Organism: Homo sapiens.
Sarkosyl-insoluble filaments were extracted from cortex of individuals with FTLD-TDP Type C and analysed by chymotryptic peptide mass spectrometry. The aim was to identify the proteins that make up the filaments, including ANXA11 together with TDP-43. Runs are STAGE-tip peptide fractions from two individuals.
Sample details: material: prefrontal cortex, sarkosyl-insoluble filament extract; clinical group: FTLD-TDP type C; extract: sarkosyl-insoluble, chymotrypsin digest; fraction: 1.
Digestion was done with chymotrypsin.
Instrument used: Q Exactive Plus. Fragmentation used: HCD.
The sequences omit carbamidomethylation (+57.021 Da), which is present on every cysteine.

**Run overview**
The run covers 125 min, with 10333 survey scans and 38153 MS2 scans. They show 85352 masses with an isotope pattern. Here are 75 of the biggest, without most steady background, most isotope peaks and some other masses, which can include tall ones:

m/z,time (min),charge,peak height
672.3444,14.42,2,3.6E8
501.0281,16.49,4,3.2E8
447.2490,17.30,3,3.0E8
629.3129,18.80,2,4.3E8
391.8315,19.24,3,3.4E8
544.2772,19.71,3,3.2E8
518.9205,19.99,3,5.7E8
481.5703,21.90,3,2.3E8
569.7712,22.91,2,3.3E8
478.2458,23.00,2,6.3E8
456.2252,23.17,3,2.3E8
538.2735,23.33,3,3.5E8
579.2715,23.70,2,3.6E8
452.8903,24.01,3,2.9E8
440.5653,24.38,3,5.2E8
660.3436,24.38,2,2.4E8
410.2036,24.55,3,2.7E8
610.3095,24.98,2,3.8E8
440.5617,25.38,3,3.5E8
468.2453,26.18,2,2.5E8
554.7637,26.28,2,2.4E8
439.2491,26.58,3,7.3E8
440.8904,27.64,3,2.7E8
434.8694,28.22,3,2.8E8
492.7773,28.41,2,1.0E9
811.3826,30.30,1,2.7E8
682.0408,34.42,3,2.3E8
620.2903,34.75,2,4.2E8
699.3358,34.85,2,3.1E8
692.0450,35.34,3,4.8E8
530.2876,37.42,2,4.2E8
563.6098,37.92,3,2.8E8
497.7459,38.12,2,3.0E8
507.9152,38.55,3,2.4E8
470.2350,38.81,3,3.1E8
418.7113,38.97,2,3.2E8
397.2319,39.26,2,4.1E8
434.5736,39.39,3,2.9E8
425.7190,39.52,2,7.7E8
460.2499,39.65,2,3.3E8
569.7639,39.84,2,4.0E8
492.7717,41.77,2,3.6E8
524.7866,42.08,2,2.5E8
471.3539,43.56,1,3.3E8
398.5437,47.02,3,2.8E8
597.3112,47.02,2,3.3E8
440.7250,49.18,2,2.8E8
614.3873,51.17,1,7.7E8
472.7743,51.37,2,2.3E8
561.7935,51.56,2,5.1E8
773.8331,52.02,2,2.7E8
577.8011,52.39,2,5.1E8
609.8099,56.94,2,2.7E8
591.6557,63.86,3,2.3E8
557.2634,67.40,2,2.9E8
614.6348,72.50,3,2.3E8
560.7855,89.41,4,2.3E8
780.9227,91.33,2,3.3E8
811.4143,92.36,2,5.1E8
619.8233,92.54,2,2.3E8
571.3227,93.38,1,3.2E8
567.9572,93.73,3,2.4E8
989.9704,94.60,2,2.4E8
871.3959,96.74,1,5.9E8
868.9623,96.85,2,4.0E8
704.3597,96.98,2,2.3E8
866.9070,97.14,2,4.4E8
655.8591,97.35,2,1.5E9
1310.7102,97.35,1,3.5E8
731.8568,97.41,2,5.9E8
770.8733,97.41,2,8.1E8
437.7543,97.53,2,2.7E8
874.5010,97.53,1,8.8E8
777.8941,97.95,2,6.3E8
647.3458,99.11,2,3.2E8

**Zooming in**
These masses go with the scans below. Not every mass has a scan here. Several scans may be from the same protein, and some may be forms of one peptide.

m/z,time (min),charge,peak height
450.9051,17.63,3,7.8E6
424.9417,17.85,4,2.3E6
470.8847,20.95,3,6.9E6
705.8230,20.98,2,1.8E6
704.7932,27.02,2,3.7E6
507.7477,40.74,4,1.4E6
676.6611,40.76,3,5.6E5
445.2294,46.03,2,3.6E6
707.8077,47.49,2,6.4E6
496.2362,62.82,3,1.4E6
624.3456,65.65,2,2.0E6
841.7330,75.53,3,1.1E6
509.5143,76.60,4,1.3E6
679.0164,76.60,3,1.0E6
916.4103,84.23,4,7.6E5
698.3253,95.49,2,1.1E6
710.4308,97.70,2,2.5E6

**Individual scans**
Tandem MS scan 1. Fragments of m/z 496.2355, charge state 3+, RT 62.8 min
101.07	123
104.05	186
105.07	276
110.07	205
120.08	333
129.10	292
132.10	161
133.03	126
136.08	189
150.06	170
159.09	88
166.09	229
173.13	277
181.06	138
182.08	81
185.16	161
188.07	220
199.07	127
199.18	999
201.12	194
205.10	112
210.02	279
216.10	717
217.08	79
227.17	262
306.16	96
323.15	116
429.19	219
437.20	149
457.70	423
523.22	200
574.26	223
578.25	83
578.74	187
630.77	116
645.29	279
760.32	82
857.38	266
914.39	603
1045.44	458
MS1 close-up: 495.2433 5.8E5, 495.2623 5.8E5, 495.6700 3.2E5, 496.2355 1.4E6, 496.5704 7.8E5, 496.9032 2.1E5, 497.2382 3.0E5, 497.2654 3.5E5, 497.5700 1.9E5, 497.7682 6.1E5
What each peak is: imm. Q (101.07), imm. M (104.05), imm. H (110.07), y1 (150.06), int. LS-CO (173.13), a2 (199.18), int. LS (201.12), int. SQ (216.10), b2 (227.17), y2 (306.16), y5++ (323.15), y7++ (429.19), y3 (437.20), y8++ (457.70), y9++ (523.22), y4 (574.26), y10-H2O++ (578.25), y10-NH3++ (578.74), y11++ (630.77), y5 (645.29), y6 (760.32), y7 (857.38), y8 (914.39), y9 (1045.44)
Assignment: LLSQMGPDAHMRM (0.99)
Protein: Rap guanine nucleotide exchange factor 4 (RAPGEF4, Q8WZA2)

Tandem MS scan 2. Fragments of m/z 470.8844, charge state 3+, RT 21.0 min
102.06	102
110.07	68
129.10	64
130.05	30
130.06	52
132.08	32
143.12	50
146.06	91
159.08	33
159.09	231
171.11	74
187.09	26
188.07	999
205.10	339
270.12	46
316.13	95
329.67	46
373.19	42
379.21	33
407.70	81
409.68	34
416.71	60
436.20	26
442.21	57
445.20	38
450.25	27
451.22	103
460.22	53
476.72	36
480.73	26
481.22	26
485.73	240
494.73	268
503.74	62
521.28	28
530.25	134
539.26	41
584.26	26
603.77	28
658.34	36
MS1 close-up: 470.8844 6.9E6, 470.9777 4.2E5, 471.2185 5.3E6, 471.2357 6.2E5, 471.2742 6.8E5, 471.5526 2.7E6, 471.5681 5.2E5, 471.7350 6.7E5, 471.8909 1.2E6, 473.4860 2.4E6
What each peak is: imm. E (102.06), imm. H (110.07), a2 (143.12), int. SA (159.08), imm. W (159.09), b2 (171.11), y1-H2O (187.09), y1 (205.10), y2-H2O (316.13), b7++ (329.67), b8++ (373.19), b4 (379.21), b9-H2O++ (407.70), b9++ (416.71), b5 (450.25), b10-H2O++ (451.22), b10++ (460.22), b11-H2O++ (494.73), b11++ (503.74), b6 (521.28), b12-H2O++ (530.25), b12++ (539.26), b13++ (603.77), b7 (658.34)
Assignment: VAAHAAHSSSSAEW (0.99)
Protein: Rap guanine nucleotide exchange factor 4 (RAPGEF4, Q8WZA2)

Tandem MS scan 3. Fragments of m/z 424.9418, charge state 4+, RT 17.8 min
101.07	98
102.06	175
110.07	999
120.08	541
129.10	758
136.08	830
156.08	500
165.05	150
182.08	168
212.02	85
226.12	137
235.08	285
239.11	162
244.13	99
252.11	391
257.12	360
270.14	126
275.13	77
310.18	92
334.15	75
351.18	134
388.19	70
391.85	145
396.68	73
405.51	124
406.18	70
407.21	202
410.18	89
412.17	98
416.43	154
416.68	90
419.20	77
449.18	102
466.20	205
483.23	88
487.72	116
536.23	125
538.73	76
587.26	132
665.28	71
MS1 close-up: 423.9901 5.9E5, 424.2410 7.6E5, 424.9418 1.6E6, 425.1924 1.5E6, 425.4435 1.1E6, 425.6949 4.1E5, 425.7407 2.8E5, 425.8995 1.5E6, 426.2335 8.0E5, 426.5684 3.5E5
What each peak is: imm. Q (101.07), imm. E (102.06), imm. H (110.07), imm. F (120.08), imm. Y (136.08), y1 (182.08), b2-NH3 (235.08), int. DK (244.13), b2 (252.11), int. HH (275.13), y2 (310.18), b3-NH3 (334.15), b3 (351.18), y6++ (419.20), b4-NH3 (449.18), b4 (466.20), y7++ (487.72), y4-NH3 (536.23), y10-NH3++ (665.28)
Assignment: NHVDQEHHFQDKY (0.99)
Protein: Rap guanine nucleotide exchange factor 4 (RAPGEF4, Q8WZA2)

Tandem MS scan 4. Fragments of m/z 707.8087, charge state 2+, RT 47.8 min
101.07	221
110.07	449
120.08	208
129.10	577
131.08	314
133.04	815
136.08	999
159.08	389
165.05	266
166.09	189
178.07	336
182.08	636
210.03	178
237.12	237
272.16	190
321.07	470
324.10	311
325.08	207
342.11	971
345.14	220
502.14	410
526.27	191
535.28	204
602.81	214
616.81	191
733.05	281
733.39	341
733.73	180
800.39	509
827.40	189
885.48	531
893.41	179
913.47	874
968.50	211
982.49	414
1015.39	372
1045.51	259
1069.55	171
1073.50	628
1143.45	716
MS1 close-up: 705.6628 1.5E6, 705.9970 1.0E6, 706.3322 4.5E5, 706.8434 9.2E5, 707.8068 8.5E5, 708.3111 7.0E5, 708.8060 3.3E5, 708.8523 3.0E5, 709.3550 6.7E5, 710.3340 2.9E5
What each peak is: imm. Q (101.07), a2 (131.08), imm. C(cam) (133.04), imm. Y (136.08), b2 (159.08), y1 (182.08), b3 (272.16), int. CC (321.07), y2-H2O (324.10), y2 (342.11), y3 (502.14), b7 (800.39), a8 (885.48), b8 (913.47), y7 (1015.39), a9 (1045.51), b9 (1073.50), y8 (1143.45)
Assignment: SAIQDREICCY (0.99)
Protein: ADP-ribosylation factor-like protein 8A (ARL8A, Q96BM9) (or a close relative)

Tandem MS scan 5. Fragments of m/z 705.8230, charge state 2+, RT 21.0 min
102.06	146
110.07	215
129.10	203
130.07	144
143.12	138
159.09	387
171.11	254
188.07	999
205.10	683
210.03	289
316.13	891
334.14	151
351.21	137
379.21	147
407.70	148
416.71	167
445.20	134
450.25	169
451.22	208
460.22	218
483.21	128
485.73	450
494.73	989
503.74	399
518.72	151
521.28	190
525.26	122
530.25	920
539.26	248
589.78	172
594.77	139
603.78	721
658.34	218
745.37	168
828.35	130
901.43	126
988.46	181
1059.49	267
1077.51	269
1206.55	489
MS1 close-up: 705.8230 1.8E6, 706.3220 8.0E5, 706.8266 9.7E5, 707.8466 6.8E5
Same neutral mass as scan 2, in a different charge state and at about the same time. Recurring here: scan 2's b6, b7, b9++, b10++, b11++, b12++, b13++ and y1.
What each peak is: imm. E (102.06), imm. H (110.07), a2 (143.12), imm. W (159.09), b2 (171.11), y1 (205.10), y2-H2O (316.13), y2 (334.14), a4 (351.21), b4 (379.21), b9-H2O++ (407.70), b9++ (416.71), b5 (450.25), b10-H2O++ (451.22), b10++ (460.22), b11-H2O++ (494.73), b11++ (503.74), b6 (521.28), b12-H2O++ (530.25), b12++ (539.26), b13-H2O++ (594.77), b13++ (603.78), b7 (658.34), b8 (745.37), b10-H2O (901.43), b11-H2O (988.46), b12-H2O (1059.49), b12 (1077.51), b13 (1206.55)
Assignment: VAAHAAHSSSSAEW (0.99)
Protein: Rap guanine nucleotide exchange factor 4 (RAPGEF4, Q8WZA2)

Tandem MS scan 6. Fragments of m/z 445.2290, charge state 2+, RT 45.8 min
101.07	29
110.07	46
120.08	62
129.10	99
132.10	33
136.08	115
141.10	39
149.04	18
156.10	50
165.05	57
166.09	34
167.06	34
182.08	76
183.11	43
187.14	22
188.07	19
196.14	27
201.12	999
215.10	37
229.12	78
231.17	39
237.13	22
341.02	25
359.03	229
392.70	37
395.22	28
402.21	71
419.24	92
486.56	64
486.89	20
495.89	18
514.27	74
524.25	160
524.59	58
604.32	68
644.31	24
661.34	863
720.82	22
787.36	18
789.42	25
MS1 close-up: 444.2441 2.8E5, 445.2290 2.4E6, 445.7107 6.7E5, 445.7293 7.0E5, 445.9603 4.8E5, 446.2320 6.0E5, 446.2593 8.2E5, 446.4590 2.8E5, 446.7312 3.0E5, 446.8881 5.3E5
What each peak is: imm. Q (101.07), imm. F (120.08), y1 (166.09), a2 (201.12), b2 (229.12), y3-NH3 (402.21), y3 (419.24), y5 (604.32), y6-NH3 (644.31), y6 (661.34)
Assignment: DIGGQPRF (0.99)
Protein: ADP-ribosylation factor-like protein 8A (ARL8A, Q96BM9) (or a close relative)

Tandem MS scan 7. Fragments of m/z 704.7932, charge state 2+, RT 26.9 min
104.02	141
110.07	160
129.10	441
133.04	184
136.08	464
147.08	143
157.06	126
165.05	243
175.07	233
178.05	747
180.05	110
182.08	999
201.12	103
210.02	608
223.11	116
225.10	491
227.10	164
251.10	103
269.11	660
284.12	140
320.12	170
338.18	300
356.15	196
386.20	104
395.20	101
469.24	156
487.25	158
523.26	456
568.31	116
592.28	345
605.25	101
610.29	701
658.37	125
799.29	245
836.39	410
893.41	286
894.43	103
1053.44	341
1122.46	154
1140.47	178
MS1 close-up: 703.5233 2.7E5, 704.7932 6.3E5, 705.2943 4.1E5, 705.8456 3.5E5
What each peak is: imm. H (110.07), imm. C(cam) (133.04), imm. Y (136.08), int. SS-CO (147.08), int. SS-H2O (157.06), int. SS (175.07), y1 (182.08), b2 (225.10), int. PE (227.10), y2-H2O (251.10), y2 (269.11), int. PEG (284.12), b3 (338.18), y3 (356.15), int. LGQS (386.20), b4 (395.20), b5 (523.26), b6-H2O (592.28), b12-H2O++ (605.25), b6 (610.29), y7 (799.29), b8 (836.39), b9 (893.41), b10 (1053.44), b11-H2O (1122.46), b11 (1140.47)
Assignment: SHLGQSPEGCSSY (0.99)
Protein: Enoyl-CoA delta isomerase 2 (ECI2, O75521)

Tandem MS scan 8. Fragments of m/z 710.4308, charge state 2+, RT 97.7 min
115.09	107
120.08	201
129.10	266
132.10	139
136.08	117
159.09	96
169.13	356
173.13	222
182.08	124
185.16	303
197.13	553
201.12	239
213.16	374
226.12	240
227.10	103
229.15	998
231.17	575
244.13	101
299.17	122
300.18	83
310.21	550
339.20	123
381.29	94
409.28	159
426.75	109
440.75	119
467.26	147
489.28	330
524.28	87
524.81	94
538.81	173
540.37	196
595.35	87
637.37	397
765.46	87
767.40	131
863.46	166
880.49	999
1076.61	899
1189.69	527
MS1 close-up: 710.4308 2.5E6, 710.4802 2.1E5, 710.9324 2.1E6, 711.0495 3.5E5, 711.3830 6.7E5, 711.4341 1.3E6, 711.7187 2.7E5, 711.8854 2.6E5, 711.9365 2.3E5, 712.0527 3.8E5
What each peak is: y1 (132.10), int. PV-CO (169.13), int. PV (197.13), y2-H2O (213.16), b2-H2O (226.12), b2-NH3 (227.10), y2 (231.17), b2 (244.13), int. LQG (299.17), int. IPV (310.21), int. PQL (339.20), int. PVLV (409.28), b8++ (440.75), int. PQLQ (467.26), b9++ (489.28), int. PQLQG (524.28), b10++ (538.81), y5 (540.37), b11++ (595.35), int. PQLQGI (637.37), b7 (767.40), b8-NH3 (863.46), b8 (880.49), b10 (1076.61), b11 (1189.69)
Assignment: DKPQLQGIPVLVL (0.98)
Protein: ADP-ribosylation factor-like protein 8A (ARL8A, Q96BM9) (or a close relative)

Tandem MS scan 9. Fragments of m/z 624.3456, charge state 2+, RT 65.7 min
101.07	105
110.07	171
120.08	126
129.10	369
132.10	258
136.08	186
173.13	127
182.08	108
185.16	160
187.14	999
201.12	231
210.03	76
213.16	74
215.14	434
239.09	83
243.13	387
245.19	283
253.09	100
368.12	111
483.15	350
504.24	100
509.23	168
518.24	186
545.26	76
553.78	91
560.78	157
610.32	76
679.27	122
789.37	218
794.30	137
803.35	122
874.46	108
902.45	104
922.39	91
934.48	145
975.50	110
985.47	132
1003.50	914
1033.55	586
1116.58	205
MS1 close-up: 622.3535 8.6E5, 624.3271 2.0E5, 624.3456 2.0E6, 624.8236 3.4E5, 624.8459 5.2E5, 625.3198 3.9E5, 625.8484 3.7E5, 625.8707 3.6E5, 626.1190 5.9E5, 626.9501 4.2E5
What each peak is: y1 (132.10), int. VT-CO (173.13), int. IV-CO (185.16), a2 (187.14), int. VT (201.12), int. IV (213.16), b2 (215.14), int. EL (243.13), y2 (245.19), b8 (874.46), y8 (934.48), a9 (975.50), b9 (1003.50), y9 (1033.55), b10 (1116.58)
Assignment: TIVTRESSELL (0.99)
Protein: Rap guanine nucleotide exchange factor 4 (RAPGEF4, Q8WZA2)

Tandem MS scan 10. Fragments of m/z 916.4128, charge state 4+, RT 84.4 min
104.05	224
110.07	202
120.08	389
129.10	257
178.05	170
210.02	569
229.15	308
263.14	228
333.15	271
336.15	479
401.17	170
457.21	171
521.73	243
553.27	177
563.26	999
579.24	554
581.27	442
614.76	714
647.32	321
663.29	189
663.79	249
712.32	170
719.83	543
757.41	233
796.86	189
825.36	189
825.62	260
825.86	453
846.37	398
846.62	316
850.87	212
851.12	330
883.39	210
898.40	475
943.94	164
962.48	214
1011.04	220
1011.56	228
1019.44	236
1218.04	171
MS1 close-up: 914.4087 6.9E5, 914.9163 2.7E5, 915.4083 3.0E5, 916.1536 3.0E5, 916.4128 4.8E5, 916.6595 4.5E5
What each peak is: imm. M (104.05), imm. H (110.07), imm. F (120.08), y2 (263.14), b7++ (457.21), b8++ (521.73), b9++ (579.24), b10++ (614.76), b5 (647.32), b11++ (663.29), b11++ isotope (663.79), b12++ (719.83), b15++ (883.39)
Assignment: RFLDDEHEDAPLPTEEEKKECDEELQDTML isolated at M+1 (0.85)
Protein: Rap guanine nucleotide exchange factor 4 (RAPGEF4, Q8WZA2)

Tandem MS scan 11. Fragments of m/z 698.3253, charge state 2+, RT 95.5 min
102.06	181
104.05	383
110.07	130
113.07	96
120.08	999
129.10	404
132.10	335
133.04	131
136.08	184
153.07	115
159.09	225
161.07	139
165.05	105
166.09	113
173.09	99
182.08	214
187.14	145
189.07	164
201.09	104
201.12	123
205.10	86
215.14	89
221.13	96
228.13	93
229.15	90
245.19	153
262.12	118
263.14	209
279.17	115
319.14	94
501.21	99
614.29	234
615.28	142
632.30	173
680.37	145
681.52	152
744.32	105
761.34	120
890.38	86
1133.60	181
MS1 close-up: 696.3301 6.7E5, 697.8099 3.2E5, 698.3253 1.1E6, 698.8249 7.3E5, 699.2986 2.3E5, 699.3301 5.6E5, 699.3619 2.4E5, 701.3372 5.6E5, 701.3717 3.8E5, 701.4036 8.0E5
What each peak is: a1 (102.06), imm. F (120.08), y1 (132.10), imm. C(cam) (133.04), a2 (173.09), int. TI-CO (187.14), b2 (201.09), int. FG (205.10), int. TI (215.14), int. NI (228.13), y2 (245.19), int. FGN (319.14), b5-H2O (501.21), b6-H2O (614.29), b6-NH3 (615.28), b6 (632.30), b7-NH3 (744.32), b7 (761.34), b8 (890.38)
Assignment: EAFGNIEECTIL (0.99)
Protein: CUGBP Elav-like family member 4 (CELF4, Q9BZC1)

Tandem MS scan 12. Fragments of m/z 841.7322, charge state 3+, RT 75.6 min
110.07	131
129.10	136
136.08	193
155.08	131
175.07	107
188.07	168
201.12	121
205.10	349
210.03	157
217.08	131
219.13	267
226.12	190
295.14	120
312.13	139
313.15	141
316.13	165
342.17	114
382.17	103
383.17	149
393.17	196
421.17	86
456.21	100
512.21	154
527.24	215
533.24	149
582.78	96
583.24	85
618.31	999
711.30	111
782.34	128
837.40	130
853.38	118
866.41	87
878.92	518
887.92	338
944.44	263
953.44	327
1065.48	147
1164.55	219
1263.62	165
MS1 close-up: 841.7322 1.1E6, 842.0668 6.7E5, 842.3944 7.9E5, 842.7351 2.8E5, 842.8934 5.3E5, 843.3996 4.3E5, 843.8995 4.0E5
What each peak is: imm. H (110.07), int. PG (155.08), b2 (175.07), y2-H2O (201.12), y2 (219.13), int. PGA (226.12), b3 (312.13), int. PGAS (313.15), b4 (383.17), b5 (512.21), y7 (618.31), b7 (711.30), b8 (782.34), b17++ (837.40), b9 (853.38), b18-H2O++ (878.92), b18++ (887.92), b19-H2O++ (944.44), b19++ (953.44), y11 (1065.48)
Assignment: SSHAEAQAAINALHGSQTMPGASSSL (0.99)
Protein: CUGBP Elav-like family member 4 (CELF4, Q9BZC1)

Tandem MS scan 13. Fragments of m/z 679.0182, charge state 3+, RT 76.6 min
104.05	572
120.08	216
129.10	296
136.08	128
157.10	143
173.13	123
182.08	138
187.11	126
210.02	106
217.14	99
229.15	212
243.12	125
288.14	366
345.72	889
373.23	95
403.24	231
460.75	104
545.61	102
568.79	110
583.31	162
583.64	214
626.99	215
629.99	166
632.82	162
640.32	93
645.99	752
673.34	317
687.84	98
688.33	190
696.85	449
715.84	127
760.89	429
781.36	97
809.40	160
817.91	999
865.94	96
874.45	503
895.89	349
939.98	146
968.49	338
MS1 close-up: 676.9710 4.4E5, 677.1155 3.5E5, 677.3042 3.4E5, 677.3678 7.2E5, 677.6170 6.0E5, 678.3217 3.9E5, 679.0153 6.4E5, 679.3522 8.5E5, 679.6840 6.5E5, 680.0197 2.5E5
What each peak is: imm. M (104.05), imm. F (120.08), a2 (129.10), b2 (157.10), b3 (288.14), y5++ (345.72), y6++ (403.24), y7++ (460.75), y9++ (568.79), y14+++ (583.31), y14+++ isotope (583.64), y15+++ (626.99), y10++ (632.82), y16+++ (645.99), p-NH3+++ (673.34), y11-H2O++ (687.84), y11-NH3++ (688.33), y11++ (696.85), y12++ (760.89), y13-NH3++ (809.40), y13++ (817.91), y14-NH3++ (865.94), y14++ (874.45), y15++ (939.98), y16++ (968.49)
Assignment: VGMLNKQQSEDDVRRLF (0.99)
Protein: CUGBP Elav-like family member 4 (CELF4, Q9BZC1)

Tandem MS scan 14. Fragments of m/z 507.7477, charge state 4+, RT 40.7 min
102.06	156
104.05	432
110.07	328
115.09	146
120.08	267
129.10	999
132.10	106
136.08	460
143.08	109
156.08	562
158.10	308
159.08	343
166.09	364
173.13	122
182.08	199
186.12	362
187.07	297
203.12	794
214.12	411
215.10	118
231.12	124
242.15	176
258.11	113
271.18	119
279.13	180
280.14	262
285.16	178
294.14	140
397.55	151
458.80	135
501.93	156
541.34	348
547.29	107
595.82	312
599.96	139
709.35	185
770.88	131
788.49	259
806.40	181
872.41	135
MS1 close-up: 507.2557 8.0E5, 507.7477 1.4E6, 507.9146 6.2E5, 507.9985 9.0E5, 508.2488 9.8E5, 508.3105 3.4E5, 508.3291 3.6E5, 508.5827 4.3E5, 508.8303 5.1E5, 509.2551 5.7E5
What each peak is: imm. E (102.06), imm. M (104.05), imm. H (110.07), y1 (156.08), a2 (203.12), y5+++ (214.12), b2 (231.12), int. DAA (258.11), y16+++ (599.96), y13++ (770.88), y14++ (806.40)
Assignment: MVDAADQEKIEASKNELH (0.90)
Protein: ADP-ribosylation factor-like protein 8A (ARL8A, Q96BM9)

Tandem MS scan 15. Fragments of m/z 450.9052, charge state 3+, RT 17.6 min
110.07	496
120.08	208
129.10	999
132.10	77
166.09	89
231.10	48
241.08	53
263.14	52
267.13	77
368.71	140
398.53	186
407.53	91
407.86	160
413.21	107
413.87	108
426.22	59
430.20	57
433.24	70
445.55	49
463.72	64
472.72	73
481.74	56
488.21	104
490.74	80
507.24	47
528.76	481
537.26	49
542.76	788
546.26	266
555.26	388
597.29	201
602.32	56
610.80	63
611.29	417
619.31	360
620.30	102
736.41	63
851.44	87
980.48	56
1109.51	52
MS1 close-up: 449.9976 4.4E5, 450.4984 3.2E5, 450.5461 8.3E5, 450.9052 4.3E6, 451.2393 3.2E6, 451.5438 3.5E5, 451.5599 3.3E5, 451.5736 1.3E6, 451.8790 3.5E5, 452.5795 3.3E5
What each peak is: imm. F (120.08), y1 (166.09), y2 (267.13), y6++ (368.71), y10+++ (413.21), y7++ (426.22), y8-H2O++ (481.74), y8++ (490.74), y9-H2O++ (546.26), y9++ (555.26), b5-H2O (597.29), y10-NH3++ (610.80), y10++ (619.31), y6 (736.41), y7 (851.44), y8 (980.48), y9 (1109.51)
Assignment: LKEEDANRKTF (0.99)
Protein: Cell adhesion molecule 2 (CADM2, Q8N3J6)

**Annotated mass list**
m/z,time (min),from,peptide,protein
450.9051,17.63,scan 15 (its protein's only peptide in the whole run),LKEEDANRKTF,CADM2 (rests on one peptide)
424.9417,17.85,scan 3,NHVDQEHHFQDKY,RAPGEF4
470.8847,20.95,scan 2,VAAHAAHSSSSAEW,RAPGEF4
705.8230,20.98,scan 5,VAAHAAHSSSSAEW,RAPGEF4
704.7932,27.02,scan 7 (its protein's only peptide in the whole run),SHLGQSPEGCSSY,ECI2 (rests on one peptide)
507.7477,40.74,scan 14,MVDAADQEKIEASKNELH,ARL8A
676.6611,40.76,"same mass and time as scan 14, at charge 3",MVDAADQEKIEASKNELH,ARL8A
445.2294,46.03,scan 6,DIGGQPRF,ARL8A (or a close relative)
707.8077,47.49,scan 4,SAIQDREICCY,ARL8A (or a close relative)
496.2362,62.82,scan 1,LLSQMGPDAHMRM,RAPGEF4
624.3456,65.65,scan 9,TIVTRESSELL,RAPGEF4
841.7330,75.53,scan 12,SSHAEAQAAINALHGSQTMPGASSSL,CELF4
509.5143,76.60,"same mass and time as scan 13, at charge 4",VGMLNKQQSEDDVRRLF,CELF4
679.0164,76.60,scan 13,VGMLNKQQSEDDVRRLF,CELF4
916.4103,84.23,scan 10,RFLDDEHEDAPLPTEEEKKECDEELQDTML isolated at M+1,RAPGEF4
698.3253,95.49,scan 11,EAFGNIEECTIL,CELF4
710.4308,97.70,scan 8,DKPQLQGIPVLVL,ARL8A (or a close relative)

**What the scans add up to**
- Scans 1, 2, 3, 5, 9 and 10: 5 peptides of Rap guanine nucleotide exchange factor 4 (RAPGEF4, Q8WZA2). These scans cover residues 2-15, 126-136, 272-284 and 288-330 of its 1011 residues.
- Scans 4, 6, 8 and 14: 4 peptides of ADP-ribosylation factor-like protein 8A (ARL8A, Q96BM9). These scans cover residues 71-78, 95-112, 116-128 and 150-160 of its 186 residues. 3 of the peptides could also come from a close relative.
- Scans 11, 12 and 13: 3 peptides of CUGBP Elav-like family member 4 (CELF4, Q9BZC1). These scans cover residues 156-184 and 200-225 of its 486 residues.